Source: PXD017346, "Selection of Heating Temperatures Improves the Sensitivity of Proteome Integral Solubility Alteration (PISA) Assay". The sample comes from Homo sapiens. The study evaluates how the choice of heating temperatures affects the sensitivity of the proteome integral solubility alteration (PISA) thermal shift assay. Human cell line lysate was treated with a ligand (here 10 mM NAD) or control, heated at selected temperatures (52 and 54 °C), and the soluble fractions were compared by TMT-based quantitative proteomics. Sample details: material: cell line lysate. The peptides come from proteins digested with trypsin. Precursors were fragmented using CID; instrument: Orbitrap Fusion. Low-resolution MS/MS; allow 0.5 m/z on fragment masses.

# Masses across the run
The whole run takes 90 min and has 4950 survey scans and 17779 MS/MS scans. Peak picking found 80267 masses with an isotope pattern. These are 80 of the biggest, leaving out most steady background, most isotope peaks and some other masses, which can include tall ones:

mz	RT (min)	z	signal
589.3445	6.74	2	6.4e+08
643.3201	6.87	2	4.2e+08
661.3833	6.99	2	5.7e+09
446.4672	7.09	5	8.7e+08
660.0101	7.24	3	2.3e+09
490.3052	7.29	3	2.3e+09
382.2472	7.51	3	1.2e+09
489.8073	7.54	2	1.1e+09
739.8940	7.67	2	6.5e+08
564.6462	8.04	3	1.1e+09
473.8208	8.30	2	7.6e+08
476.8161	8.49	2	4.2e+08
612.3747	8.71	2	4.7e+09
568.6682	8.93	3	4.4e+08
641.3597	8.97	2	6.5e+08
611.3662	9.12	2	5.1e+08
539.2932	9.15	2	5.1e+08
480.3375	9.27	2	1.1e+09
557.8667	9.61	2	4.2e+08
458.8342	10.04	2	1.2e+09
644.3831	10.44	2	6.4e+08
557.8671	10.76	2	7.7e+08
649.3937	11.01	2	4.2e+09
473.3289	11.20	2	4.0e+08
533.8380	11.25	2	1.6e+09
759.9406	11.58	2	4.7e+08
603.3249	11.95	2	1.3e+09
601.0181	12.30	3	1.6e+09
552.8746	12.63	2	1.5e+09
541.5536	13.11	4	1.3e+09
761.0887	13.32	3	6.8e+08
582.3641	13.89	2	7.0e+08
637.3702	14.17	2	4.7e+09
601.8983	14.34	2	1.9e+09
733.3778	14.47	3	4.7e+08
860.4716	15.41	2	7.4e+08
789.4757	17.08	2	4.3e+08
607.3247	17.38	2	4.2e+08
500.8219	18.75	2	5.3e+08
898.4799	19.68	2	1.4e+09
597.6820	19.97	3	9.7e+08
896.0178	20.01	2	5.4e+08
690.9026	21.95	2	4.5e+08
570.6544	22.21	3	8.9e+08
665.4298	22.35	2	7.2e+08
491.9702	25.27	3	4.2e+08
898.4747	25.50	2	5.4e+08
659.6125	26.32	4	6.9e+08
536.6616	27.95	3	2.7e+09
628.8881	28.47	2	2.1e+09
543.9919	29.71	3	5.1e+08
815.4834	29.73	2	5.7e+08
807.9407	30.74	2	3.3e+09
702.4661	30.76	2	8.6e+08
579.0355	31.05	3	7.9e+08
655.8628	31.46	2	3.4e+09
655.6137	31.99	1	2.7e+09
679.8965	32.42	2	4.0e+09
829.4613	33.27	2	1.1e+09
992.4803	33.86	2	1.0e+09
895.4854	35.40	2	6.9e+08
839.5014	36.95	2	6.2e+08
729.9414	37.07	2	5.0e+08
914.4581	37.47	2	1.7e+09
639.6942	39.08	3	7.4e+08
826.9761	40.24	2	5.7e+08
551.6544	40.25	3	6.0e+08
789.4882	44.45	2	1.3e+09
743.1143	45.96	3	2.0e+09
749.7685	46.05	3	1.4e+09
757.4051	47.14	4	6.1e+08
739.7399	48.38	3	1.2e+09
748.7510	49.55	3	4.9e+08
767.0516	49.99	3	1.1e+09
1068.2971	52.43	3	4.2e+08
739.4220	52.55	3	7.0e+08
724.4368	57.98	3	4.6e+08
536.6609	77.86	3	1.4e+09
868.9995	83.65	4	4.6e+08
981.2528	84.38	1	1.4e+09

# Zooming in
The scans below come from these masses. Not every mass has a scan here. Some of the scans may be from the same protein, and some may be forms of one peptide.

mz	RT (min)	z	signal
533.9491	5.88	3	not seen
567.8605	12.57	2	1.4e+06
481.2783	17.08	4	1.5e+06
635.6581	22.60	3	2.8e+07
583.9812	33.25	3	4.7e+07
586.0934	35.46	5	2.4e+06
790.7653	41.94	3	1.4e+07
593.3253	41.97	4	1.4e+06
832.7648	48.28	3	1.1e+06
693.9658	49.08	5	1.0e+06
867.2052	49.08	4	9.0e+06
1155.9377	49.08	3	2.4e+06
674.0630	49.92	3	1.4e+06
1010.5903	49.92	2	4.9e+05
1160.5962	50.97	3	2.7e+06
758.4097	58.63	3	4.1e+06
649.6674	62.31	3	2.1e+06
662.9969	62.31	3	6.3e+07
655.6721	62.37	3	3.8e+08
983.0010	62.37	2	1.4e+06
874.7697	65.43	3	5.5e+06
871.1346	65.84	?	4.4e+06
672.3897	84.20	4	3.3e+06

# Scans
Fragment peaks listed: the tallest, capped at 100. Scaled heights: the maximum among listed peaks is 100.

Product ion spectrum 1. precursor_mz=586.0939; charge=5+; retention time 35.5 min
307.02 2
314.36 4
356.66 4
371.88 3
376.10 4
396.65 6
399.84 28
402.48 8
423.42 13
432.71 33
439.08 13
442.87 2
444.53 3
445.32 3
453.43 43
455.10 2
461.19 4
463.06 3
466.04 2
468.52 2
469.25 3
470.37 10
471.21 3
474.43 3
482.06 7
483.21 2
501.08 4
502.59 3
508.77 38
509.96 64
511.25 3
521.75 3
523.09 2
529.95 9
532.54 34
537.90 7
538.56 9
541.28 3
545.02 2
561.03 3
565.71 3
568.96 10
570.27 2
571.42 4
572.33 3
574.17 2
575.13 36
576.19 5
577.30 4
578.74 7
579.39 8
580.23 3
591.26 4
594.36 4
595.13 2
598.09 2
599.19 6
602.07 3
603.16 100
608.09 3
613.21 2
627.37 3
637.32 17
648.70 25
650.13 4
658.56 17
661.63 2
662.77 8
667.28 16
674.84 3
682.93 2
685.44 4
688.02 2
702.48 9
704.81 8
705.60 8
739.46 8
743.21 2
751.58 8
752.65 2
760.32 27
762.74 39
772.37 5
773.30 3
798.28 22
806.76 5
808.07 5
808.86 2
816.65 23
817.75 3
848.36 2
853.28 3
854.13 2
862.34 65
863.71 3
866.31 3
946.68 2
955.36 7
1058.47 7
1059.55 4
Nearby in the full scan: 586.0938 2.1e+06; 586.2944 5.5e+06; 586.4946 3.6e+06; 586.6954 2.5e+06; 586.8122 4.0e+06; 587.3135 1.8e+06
ID: [TMT6plex]-DHMVTMHDVLDAQWLYDNHK[TMT6plex] (prob. 0.99)
From: H/ACA ribonucleoprotein complex subunit DKC1 (DKC1, O60832)
Marked peaks: y3+ at 627.37 | y5++ at 453.43 | y6++ at 509.96 | y7++ at 603.16 | y9++ at 702.48 | y10++ at 760.32 | y11++ at 816.65 | y16+++ at 739.46 | b3+ at 613.21 | b9++ at 648.70 | b10++ at 704.81 | b10+++ at 470.37 | b11++ at 762.74 | b11+++ at 508.77 | b12++ at 798.28 | b12+++ at 532.54 | b13++ at 862.34 | b13+++ at 575.13 | b14+++ at 637.32

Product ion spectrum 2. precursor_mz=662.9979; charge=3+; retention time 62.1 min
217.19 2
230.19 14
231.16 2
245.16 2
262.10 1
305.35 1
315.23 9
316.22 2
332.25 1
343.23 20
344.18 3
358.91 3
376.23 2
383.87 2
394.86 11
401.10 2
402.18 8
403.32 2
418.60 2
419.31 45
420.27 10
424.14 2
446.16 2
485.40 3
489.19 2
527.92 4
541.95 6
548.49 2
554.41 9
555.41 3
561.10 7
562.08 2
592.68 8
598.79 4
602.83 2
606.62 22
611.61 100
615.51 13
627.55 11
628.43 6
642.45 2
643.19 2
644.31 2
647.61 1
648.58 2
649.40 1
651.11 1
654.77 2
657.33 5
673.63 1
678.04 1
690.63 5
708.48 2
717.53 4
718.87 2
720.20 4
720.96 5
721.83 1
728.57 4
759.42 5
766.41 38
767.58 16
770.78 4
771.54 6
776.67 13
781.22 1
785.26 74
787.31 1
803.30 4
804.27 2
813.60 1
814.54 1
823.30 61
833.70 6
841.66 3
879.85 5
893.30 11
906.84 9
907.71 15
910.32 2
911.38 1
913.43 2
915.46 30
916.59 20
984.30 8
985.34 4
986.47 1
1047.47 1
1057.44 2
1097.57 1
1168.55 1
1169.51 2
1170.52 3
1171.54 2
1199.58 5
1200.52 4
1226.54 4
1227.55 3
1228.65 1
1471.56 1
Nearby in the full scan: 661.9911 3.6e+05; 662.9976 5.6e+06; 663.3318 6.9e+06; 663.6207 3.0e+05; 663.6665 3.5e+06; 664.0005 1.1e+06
ID: [TMT6plex]-IPNPDFFEDLEPFR, carrying a sodium ion in place of a proton (+21.982 Da) at an undetermined site (prob. 0.90)
From: Calnexin (CANX, P27824)
Marked peaks: y3+ at 419.31 | y4+ at 548.49 | y9++ at 611.61 | y11++ at 717.53 | y13++ at 823.30 | b1+ at 343.23 | b3+ at 554.41 | b5+ at 766.41 | b6+ at 913.43 | b8++ at 606.62 | b11++ at 785.26 | b12++ at 833.70 | b13++ at 906.84 | y3-NH3+ at 402.18 | y6-NH3+ at 759.42 | a1+ at 315.23 | y3-NH3+ isotope at 403.32 | y3+ isotope at 420.27 | b3+ isotope at 555.41 | b5+ isotope at 767.58

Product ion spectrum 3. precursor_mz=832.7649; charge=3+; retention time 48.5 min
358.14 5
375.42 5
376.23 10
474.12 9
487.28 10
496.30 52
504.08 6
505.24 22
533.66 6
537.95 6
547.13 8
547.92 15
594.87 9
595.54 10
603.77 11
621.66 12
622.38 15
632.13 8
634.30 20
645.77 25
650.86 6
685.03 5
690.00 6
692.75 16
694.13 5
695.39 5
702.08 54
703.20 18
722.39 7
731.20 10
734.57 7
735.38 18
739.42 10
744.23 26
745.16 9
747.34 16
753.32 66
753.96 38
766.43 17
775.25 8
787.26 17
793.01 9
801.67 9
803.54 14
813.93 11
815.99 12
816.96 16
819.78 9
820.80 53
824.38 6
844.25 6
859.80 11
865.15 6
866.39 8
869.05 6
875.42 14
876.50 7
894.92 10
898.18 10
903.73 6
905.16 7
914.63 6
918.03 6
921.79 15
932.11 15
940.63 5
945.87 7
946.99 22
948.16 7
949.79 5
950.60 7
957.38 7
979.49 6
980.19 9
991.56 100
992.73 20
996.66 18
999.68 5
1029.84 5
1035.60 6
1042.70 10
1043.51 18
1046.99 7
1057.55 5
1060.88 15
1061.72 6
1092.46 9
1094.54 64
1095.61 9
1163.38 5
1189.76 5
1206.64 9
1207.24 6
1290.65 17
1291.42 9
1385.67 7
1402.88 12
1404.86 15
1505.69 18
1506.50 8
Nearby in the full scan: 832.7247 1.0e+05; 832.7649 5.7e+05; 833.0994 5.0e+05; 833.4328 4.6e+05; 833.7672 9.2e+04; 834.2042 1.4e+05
ID: [TMT6plex]-HFWSC[Carbamidomethyl]FPVNTPFLEEK[TMT6plex] (prob. 0.99)
From: General transcription factor IIH subunit 1 (GTF2H1, P32780)
Marked peaks: y1+ at 376.23 | y2+ at 505.24 | y3+ at 634.30 | y4+ at 747.34 | y6+ at 991.56 | y7+ at 1092.46 | y8+ at 1206.64 | y8++ at 603.77 | y10+ at 1402.88 | y10++ at 702.08 | b4+ at 787.26 | b5++ at 474.12 | b6+ at 1094.54 | b6++ at 547.92 | b8+ at 1290.65 | b8++ at 645.77 | b10+ at 1505.69 | b10++ at 753.32 | b12++ at 875.42 | b13++ at 932.11 | b14++ at 996.66 | b15++ at 1060.88 | y1-H2O+ at 358.14 | y2-H2O+ at 487.28 | y10-NH3+ at 1385.67 | b11-H2O++ at 793.01 | b12-H2O++ at 866.39 | y6++ or b2-H2O+ at 496.30 | y6+ isotope at 992.73 | b6+ isotope at 1095.61 | b10+ isotope at 1506.50

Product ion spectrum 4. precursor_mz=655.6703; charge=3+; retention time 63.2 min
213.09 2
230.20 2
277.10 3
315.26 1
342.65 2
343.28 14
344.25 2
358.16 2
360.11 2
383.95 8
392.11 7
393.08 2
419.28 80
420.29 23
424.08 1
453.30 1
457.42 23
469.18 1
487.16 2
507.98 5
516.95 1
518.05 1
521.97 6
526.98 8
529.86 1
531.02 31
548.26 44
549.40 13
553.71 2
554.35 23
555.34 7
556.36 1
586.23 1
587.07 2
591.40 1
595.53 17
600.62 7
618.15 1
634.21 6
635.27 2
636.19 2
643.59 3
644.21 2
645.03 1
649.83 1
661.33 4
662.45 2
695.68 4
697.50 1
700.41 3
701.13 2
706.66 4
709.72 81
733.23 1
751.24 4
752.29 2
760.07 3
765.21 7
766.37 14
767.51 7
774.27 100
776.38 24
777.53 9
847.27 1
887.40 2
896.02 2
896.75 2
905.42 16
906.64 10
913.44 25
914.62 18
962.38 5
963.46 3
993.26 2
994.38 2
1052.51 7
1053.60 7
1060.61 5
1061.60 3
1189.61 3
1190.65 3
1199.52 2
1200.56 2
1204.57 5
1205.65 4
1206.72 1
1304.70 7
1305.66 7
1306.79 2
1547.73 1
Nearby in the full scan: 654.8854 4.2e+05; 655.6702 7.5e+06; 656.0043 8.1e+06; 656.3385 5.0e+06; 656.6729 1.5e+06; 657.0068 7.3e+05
Against scan 2, this peptide measures about 21.98 Da lighter. Shared peaks include scan 2's b1+, b3+, b5+, b6+, y3+ and y4+. Moved by the same mass, divided by the ion's charge: that scan's b8++ to 595.53, b11++ to 774.27, b13++ to 896.02.
ID: [TMT6plex]-IPNPDFFEDLEPFR (prob. 0.99)
From: Calnexin (CANX, P27824)
Marked peaks: y3+ at 419.28 | y4+ at 548.26 | y5+ at 661.33 | y6+ at 776.38 | y7+ at 905.42 | y8+ at 1052.51 | y8++ at 526.98 | y9+ at 1199.52 | b1+ at 343.28 | b3+ at 554.35 | b5+ at 766.37 | b5++ at 383.95 | b6+ at 913.44 | b6++ at 457.42 | b7+ at 1060.61 | b7++ at 531.02 | b8+ at 1189.61 | b8++ at 595.53 | b9+ at 1304.70 | b10++ at 709.72 | b11++ at 774.27 | b13++ at 896.02 | b10-H2O++ at 700.41 | y3+ isotope at 420.29 | y4+ isotope at 549.40 | b3+ isotope at 555.34 | y5+ isotope at 662.45 | b5+ isotope at 767.51 | y6+ isotope at 777.53 | b6+ isotope at 914.62 | b7+ isotope at 1061.60

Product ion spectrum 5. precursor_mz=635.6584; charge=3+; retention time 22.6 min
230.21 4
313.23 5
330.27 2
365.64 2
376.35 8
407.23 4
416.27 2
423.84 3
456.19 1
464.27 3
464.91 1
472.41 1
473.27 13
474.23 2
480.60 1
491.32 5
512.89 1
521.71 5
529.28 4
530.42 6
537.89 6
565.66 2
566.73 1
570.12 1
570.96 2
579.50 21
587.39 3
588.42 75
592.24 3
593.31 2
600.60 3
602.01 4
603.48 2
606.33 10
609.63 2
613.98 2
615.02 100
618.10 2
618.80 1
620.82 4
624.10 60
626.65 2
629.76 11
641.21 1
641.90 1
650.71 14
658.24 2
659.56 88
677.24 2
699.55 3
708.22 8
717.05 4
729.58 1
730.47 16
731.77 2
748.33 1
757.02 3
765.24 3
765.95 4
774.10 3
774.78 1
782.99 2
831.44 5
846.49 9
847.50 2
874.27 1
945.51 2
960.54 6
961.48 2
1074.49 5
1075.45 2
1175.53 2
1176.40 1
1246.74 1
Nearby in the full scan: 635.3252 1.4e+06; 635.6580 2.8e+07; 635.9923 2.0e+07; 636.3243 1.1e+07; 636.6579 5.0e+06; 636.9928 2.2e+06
ID: unassigned

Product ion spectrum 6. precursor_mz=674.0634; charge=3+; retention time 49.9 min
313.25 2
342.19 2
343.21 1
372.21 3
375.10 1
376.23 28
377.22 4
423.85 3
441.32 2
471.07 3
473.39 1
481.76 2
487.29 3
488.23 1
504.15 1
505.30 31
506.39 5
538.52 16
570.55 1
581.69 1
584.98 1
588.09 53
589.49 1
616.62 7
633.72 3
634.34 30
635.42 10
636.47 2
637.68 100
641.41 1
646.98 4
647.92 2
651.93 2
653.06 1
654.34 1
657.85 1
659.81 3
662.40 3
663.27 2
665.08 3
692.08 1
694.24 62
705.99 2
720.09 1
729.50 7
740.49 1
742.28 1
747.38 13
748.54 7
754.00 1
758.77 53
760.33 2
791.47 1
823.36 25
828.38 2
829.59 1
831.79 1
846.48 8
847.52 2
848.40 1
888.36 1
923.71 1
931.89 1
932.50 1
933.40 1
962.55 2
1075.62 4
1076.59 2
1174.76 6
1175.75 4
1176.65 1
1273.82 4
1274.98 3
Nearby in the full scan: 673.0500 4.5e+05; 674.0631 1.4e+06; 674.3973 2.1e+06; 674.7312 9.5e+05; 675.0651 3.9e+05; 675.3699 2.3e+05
ID: [TMT6plex]-IQAAEYGLVVLEEK[TMT6plex] (prob. 0.99)
From: Protein bicaudal D homolog 1 (BICD1, Q96G01)
Marked peaks: y1+ at 376.23 | y2+ at 505.30 | y3+ at 634.34 | y4+ at 747.38 | y5+ at 846.48 | y5++ at 423.85 | b7+ at 962.55 | b8+ at 1075.62 | b8++ at 538.52 | b9+ at 1174.76 | b9++ at 588.09 | b10+ at 1273.82 | b10++ at 637.68 | b11++ at 694.24 | b12++ at 758.77 | b13++ at 823.36 | y2-H2O+ at 487.29 | y4-H2O+ at 729.50 | y1+ isotope at 377.22 | y2+ isotope at 506.39 | y3+ isotope at 635.42 | y4+ isotope at 748.54 | y5+ isotope at 847.52 | b8+ isotope at 1076.59 | b9+ isotope at 1175.75 | b10+ isotope at 1274.98

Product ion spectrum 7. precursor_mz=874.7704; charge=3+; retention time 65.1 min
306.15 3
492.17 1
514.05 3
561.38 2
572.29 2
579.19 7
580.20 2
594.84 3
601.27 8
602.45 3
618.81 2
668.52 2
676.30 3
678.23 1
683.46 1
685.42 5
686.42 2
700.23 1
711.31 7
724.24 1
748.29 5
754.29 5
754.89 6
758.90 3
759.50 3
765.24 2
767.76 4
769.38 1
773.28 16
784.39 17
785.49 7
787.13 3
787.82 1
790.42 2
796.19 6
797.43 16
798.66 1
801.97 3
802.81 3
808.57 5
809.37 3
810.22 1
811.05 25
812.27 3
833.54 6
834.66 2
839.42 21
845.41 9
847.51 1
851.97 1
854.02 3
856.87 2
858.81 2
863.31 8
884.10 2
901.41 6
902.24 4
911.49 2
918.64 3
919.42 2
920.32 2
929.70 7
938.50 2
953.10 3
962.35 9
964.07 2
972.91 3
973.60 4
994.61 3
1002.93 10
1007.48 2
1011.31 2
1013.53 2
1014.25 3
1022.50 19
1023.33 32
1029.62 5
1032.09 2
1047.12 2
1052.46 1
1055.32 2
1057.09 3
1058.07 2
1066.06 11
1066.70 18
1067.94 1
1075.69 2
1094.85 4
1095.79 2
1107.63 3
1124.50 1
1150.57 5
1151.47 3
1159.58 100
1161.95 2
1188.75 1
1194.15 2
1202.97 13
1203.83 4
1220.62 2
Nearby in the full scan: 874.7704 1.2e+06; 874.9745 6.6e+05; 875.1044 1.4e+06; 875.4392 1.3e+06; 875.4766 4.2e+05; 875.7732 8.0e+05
ID: [TMT6plex]-DNLIVPILEEEVQNSVSGESEA plus a sodium ion in place of a proton (+21.982 Da), site not determined (prob. 0.40)
From: MOB-like protein phocein (MOB4, Q9Y3A3), if the peptide is right
Marked peaks: y3+ at 306.15 | y5+ at 514.05 | y6+ at 601.27 | y9+ at 901.41 | y10+ at 1029.62 | b4+ at 685.42 | b5+ at 784.39 | b7+ at 994.61 | b8+ at 1107.63 | b12++ at 797.43 | b14++ at 918.64 | b15++ at 962.35 | b19++ at 1159.58 | b20++ at 1202.97 | y6+ isotope at 602.45 | b4+ isotope at 686.42 | b5+ isotope at 785.49 | y9+ isotope at 902.24

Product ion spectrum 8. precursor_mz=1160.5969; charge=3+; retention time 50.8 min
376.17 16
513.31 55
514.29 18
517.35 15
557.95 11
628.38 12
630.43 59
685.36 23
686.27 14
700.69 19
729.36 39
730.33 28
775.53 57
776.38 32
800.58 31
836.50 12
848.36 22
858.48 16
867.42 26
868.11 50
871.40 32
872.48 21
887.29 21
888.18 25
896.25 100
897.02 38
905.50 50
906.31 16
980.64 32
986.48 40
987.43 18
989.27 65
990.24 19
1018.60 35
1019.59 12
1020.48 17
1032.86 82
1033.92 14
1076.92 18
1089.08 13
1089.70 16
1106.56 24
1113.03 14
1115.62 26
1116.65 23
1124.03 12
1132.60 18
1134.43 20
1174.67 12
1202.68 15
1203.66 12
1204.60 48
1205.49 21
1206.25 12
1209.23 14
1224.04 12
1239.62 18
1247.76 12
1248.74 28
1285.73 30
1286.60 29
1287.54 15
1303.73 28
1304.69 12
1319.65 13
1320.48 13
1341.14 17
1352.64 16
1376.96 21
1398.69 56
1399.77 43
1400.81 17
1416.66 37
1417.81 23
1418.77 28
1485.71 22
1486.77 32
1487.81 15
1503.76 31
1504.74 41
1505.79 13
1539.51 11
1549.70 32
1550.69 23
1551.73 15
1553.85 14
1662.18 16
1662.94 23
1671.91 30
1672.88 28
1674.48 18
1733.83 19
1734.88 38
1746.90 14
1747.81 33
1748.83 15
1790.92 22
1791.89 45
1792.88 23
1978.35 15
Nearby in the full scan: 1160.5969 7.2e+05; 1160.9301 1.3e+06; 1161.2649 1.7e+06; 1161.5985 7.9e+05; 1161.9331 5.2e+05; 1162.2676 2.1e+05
ID: [TMT6plex]-SSIIVAADESTISWGPSPTFGELGYGDHK[TMT6plex] (prob. 0.99)
From: Protein RCC2 (RCC2, Q9P258)
Marked peaks: y2+ at 513.31 | y3+ at 628.38 | y4+ at 685.36 | y5+ at 848.36 | y6+ at 905.50 | y7+ at 1018.60 | y9+ at 1204.60 | y12+ at 1549.70 | y12++ at 775.53 | y14+ at 1733.83 | y14++ at 867.42 | y15+ at 1790.92 | y15++ at 896.25 | y16++ at 989.27 | y17++ at 1032.86 | y18++ at 1089.08 | y21++ at 1247.76 | y23++ at 1341.14 | b3+ at 517.35 | b4+ at 630.43 | b5+ at 729.36 | b6+ at 800.58 | b7+ at 871.40 | b8+ at 986.48 | b9+ at 1115.62 | b10+ at 1202.68 | b11+ at 1303.73 | b12+ at 1416.66 | b13+ at 1503.76 | b15+ at 1746.90 | b11-H2O+ at 1285.73 | b13-H2O+ at 1485.71 | b14-H2O++ at 836.50 | y1+ or a2+ at 376.17 | b25++ or b12-H2O+ at 1398.69 | y2+ isotope at 514.29 | b7+ isotope at 872.48 | y6+ isotope at 906.31 | b8+ isotope at 987.43 | y7+ isotope at 1019.59 | b9+ isotope at 1116.65 | b10+ isotope at 1203.66 | y9+ isotope at 1205.49 | b11-H2O+ isotope at 1286.60 | b11+ isotope at 1304.69 | b12+ isotope at 1417.81 | y12+ isotope at 1550.69

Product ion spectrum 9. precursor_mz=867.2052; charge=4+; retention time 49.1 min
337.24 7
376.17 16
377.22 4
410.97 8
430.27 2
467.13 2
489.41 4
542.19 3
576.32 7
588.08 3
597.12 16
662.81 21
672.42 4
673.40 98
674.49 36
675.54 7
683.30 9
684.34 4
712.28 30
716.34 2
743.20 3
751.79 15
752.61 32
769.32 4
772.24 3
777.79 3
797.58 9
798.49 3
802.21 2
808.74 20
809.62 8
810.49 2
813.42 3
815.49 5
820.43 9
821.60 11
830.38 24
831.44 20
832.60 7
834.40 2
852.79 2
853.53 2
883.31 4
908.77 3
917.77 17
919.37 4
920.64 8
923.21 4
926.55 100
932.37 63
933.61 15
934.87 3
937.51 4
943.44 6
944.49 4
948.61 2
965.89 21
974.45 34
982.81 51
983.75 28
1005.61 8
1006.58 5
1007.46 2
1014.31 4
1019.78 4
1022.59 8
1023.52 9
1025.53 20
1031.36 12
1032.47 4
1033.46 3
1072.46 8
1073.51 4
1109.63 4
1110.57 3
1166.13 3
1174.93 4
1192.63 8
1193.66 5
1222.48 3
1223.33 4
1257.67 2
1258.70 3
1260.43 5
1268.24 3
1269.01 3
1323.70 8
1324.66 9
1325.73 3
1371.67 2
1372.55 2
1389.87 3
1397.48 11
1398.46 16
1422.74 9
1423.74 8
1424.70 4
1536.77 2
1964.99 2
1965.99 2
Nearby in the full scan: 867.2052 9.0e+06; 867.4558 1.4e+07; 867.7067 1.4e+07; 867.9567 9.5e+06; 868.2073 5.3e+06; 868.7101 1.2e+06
ID: [TMT6plex]-TVGTQDTPYMVNGQEIPADTLGQFPSIK[TMT6plex] (prob. 0.99)
From: Golgin subfamily A member 3 (GOLGA3, Q08378)
Marked peaks: y1+ at 376.17 | y2+ at 489.41 | y3+ at 576.32 | y4+ at 673.40 | y4++ at 337.24 | y5+ at 820.43 | y5++ at 410.97 | y6+ at 948.61 | y7+ at 1005.61 | y12++ at 751.79 | y13++ at 808.74 | y16++ at 965.89 | y17++ at 1022.59 | b2+ at 430.27 | b5+ at 716.34 | b7+ at 932.37 | b9+ at 1192.63 | b11+ at 1422.74 | b13++ at 797.58 | b16++ at 982.81 | b17++ at 1031.36 | b24++ at 1397.48 | b6-H2O+ at 813.42 | y1+ isotope at 377.22 | y4+ isotope at 674.49 | y7+ isotope at 1006.58 | b9+ isotope at 1193.66 | b11+ isotope at 1423.74

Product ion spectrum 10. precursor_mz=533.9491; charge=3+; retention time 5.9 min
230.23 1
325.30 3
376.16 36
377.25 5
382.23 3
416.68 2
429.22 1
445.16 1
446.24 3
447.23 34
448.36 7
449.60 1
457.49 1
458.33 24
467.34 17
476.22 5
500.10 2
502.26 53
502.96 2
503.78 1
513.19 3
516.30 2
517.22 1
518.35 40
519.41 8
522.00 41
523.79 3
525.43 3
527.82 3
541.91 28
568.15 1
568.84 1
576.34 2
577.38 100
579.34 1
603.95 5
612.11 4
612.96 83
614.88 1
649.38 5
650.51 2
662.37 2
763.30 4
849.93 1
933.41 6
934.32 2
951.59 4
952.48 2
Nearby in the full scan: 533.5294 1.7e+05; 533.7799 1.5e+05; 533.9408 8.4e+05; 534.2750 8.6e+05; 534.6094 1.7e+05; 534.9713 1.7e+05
ID: [TMT6plex]-SESETSTMAAK[TMT6plex] (prob. 0.99)
From: Protein ARK2N (ARK2N, Q96B23)
Marked peaks: y1+ at 376.16 | y2+ at 447.23 | y3+ at 518.35 | y4+ at 649.38 | y4++ at 325.30 | b2+ at 446.24 | b4+ at 662.37 | b5+ at 763.30 | b5++ at 382.23 | b7++ at 476.22 | b8++ at 541.91 | b9++ at 577.38 | b10++ at 612.96 | b7-H2O+ at 933.41 | b7-H2O++ at 467.34 | y1+ isotope at 377.25 | y2+ isotope at 448.36 | y3+ isotope at 519.41 | y4+ isotope at 650.51 | b7-H2O+ isotope at 934.32

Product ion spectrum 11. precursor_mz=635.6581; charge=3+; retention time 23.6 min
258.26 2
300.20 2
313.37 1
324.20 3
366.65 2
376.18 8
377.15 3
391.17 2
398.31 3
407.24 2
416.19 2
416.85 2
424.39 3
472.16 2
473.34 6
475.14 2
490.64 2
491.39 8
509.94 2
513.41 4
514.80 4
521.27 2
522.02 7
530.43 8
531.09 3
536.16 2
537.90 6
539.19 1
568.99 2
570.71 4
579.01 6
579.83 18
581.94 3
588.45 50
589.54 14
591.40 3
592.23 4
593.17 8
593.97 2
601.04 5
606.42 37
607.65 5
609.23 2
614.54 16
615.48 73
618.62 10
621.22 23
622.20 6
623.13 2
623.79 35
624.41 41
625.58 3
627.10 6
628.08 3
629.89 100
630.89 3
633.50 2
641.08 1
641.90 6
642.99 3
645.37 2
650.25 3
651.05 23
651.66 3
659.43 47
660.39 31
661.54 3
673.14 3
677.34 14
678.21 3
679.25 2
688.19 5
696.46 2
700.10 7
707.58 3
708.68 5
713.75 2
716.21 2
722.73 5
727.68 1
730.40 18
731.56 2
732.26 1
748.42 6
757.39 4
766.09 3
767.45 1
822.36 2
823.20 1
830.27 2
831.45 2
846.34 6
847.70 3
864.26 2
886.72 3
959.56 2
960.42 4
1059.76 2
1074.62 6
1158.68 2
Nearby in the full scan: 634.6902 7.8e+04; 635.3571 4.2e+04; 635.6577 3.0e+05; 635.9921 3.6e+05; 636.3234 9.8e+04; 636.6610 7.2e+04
ID: no reliable match

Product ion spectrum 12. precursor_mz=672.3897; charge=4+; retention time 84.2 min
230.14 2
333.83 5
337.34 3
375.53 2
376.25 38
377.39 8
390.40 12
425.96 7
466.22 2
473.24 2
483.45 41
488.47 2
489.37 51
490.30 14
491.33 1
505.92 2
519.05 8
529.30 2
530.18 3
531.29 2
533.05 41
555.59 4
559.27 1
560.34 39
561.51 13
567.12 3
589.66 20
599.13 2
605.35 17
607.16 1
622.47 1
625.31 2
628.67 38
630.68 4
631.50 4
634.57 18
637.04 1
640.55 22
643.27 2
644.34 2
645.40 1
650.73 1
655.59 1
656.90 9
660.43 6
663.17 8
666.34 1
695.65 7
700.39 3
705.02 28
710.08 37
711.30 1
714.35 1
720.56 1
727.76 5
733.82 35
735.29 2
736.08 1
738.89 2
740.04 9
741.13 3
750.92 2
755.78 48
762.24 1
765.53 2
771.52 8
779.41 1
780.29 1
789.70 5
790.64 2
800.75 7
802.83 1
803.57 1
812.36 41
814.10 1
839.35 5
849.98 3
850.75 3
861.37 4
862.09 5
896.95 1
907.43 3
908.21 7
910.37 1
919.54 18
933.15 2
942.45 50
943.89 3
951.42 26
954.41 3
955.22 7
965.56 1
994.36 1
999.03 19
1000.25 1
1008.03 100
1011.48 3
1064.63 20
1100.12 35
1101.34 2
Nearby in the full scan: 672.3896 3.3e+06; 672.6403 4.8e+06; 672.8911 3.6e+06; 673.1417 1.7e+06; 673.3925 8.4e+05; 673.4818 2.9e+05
ID: none found

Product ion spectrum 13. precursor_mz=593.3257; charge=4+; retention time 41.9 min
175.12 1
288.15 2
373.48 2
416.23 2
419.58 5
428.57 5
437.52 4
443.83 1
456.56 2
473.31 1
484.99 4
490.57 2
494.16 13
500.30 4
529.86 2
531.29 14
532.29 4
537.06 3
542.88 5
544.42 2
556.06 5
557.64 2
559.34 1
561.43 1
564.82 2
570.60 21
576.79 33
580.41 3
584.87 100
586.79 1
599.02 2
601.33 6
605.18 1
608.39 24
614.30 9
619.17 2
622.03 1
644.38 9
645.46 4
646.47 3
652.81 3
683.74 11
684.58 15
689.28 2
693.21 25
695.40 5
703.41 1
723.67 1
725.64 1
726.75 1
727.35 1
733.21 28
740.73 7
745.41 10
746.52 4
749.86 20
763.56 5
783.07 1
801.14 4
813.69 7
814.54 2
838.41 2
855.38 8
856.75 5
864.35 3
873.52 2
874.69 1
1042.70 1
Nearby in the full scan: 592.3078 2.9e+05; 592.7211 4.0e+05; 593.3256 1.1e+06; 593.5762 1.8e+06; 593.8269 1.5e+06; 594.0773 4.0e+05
ID: [TMT6plex]-IFC[Carbamidomethyl]VHGGLSPSIQTLDQIR (prob. 0.99)
From: Serine/threonine-protein phosphatase 4 catalytic subunit (PPP4C, P60510)
Marked peaks: y2+ at 288.15 | y3+ at 416.23 | y4+ at 531.29 | y5+ at 644.38 | y6+ at 745.41 | y7+ at 873.52 | y8++ at 494.16 | b11++ at 693.21 | b12++ at 749.86 | b13++ at 813.69 | y10-H2O++ at 576.79 | b11-H2O++ at 683.74 | y4+ isotope at 532.29 | y5+ isotope at 645.46 | y6+ isotope at 746.52 | y7+ isotope at 874.69

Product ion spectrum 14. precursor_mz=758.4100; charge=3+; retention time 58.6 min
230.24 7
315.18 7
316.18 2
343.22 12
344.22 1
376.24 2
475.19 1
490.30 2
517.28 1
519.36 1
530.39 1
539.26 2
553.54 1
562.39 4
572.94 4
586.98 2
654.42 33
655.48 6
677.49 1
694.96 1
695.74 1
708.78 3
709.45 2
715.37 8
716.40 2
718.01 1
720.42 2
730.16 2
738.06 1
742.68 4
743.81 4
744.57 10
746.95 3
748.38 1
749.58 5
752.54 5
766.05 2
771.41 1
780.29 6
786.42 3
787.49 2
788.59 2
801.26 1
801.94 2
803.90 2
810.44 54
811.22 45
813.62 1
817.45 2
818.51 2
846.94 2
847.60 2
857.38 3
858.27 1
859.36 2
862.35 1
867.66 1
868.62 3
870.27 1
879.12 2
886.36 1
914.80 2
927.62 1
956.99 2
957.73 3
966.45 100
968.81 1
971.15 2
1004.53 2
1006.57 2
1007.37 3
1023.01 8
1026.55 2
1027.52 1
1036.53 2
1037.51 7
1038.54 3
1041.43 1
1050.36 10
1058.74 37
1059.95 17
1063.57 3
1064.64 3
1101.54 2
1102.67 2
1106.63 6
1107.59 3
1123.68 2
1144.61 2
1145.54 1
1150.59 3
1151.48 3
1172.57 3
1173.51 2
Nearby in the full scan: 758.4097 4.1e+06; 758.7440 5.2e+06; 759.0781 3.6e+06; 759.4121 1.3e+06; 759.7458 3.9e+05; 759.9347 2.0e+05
ID: unidentified

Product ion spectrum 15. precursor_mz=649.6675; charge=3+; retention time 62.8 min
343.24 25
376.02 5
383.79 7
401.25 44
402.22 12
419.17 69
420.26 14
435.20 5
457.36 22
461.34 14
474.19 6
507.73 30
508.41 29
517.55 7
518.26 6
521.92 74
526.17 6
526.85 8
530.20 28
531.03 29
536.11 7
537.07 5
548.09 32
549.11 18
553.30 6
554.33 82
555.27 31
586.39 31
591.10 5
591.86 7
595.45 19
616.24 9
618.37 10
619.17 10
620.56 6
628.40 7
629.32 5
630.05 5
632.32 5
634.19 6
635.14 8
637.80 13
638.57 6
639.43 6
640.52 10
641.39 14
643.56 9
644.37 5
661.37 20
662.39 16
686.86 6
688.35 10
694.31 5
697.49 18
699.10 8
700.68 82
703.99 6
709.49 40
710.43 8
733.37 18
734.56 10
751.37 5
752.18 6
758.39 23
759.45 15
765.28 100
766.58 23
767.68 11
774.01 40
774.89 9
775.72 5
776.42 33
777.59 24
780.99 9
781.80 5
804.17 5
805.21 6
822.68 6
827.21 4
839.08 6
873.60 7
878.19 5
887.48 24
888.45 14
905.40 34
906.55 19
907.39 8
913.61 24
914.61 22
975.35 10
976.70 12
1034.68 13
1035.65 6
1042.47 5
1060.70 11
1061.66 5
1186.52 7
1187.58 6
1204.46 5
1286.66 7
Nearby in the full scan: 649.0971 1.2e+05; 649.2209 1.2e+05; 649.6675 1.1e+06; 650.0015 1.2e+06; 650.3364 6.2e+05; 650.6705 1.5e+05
ID: [TMT6plex]-IPNPDFFE[Dehydrated]DLEPFR (prob. 0.40); or [TMT6plex]-IPNPDFFED[Dehydrated]LEPFR (prob. 0.05)
From: Calnexin (CANX, P27824), if the peptide is right
Marked peaks for the first candidate: y3+ at 419.17 | y4+ at 548.09 | y5+ at 661.37 | y6+ at 776.42 | y7+ at 887.48 | y8+ at 1034.68 | y11++ at 697.49 | b1+ at 343.24 | b3+ at 554.33 | b5+ at 766.58 | b6+ at 913.61 | b7+ at 1060.70 | b7++ at 531.03 | b8++ at 586.39 | b9+ at 1286.66 | b10++ at 700.68 | b11++ at 765.28 | y3-H2O+ at 401.25 | y6-H2O+ at 758.39 | b7-H2O++ at 521.92 | y3-H2O+ isotope at 402.22 | y3+ isotope at 420.26 | b3+ isotope at 555.27 | b5+ isotope at 767.68 | y7+ isotope at 888.45 | y8+ isotope at 1035.65 | b7+ isotope at 1061.66

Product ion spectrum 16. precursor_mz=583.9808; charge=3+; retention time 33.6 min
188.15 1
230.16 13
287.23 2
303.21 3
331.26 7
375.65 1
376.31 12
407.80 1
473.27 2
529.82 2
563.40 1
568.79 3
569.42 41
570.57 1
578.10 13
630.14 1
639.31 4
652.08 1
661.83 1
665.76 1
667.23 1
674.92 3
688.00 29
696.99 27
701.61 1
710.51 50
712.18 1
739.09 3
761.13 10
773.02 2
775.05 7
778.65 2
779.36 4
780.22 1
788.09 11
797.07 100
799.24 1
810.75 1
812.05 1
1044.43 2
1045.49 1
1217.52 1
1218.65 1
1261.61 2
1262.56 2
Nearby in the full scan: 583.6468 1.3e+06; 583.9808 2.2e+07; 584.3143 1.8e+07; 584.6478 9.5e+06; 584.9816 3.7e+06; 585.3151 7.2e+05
ID: [TMT6plex]-TPYTIMFGPDK[TMT6plex] and a sodium ion in place of a proton (+21.982 Da), position not fixed by the fragments (prob. 0.90)
From: Calnexin (CANX, P27824)
Marked peaks: y1+ at 376.31 | y10++ at 710.51 | b1+ at 331.26 | b10++ at 688.00 | a1+ at 303.21 | prec-H2O+++ at 578.10

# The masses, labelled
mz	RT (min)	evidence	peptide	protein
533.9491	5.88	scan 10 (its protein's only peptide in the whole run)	[TMT6plex]-SESETSTMAAK[TMT6plex]	ARK2N (rests on one peptide)
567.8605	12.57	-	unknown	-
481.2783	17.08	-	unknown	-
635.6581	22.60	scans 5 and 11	unknown	-
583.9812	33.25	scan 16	[TMT6plex]-TPYTIMFGPDK[TMT6plex], carrying a sodium ion in place of a proton (+21.982 Da) at an undetermined site	CANX
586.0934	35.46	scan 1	[TMT6plex]-DHMVTMHDVLDAQWLYDNHK[TMT6plex]	DKC1
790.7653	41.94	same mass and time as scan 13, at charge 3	[TMT6plex]-IFC[Carbamidomethyl]VHGGLSPSIQTLDQIR	PPP4C
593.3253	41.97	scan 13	[TMT6plex]-IFC[Carbamidomethyl]VHGGLSPSIQTLDQIR	PPP4C
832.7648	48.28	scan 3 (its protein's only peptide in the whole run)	[TMT6plex]-HFWSC[Carbamidomethyl]FPVNTPFLEEK[TMT6plex]	GTF2H1 (rests on one peptide)
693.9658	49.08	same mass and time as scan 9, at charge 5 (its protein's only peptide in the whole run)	[TMT6plex]-TVGTQDTPYMVNGQEIPADTLGQFPSIK[TMT6plex]	GOLGA3 (rests on one peptide)
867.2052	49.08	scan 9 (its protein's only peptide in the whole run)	[TMT6plex]-TVGTQDTPYMVNGQEIPADTLGQFPSIK[TMT6plex]	GOLGA3 (rests on one peptide)
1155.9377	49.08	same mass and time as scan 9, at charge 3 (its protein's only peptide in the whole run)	[TMT6plex]-TVGTQDTPYMVNGQEIPADTLGQFPSIK[TMT6plex]	GOLGA3 (rests on one peptide)
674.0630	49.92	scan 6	[TMT6plex]-IQAAEYGLVVLEEK[TMT6plex]	BICD1
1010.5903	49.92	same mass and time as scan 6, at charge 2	[TMT6plex]-IQAAEYGLVVLEEK[TMT6plex]	BICD1
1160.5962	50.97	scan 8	[TMT6plex]-SSIIVAADESTISWGPSPTFGELGYGDHK[TMT6plex]	RCC2
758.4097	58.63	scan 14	unknown	-
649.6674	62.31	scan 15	[TMT6plex]-IPNPDFFE[Dehydrated]DLEPFR (only a guess)	CANX, if the peptide is right
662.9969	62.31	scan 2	[TMT6plex]-IPNPDFFEDLEPFR and a sodium ion in place of a proton (+21.982 Da), position not fixed by the fragments	CANX
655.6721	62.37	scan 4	[TMT6plex]-IPNPDFFEDLEPFR	CANX
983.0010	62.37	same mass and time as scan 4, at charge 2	[TMT6plex]-IPNPDFFEDLEPFR	CANX
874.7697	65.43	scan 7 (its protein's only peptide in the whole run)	[TMT6plex]-DNLIVPILEEEVQNSVSGESEA plus a sodium ion in place of a proton (+21.982 Da), site not determined (only a guess)	MOB4, if the peptide is right (rests on one peptide)
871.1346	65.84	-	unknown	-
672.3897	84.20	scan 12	unknown	-

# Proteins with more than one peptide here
- Scans 2, 4 and 16: 2 peptides of Calnexin (CANX, P27824). These scans cover residues 183-193 and 402-415 of its 592 residues. Scan 15 may belong here too.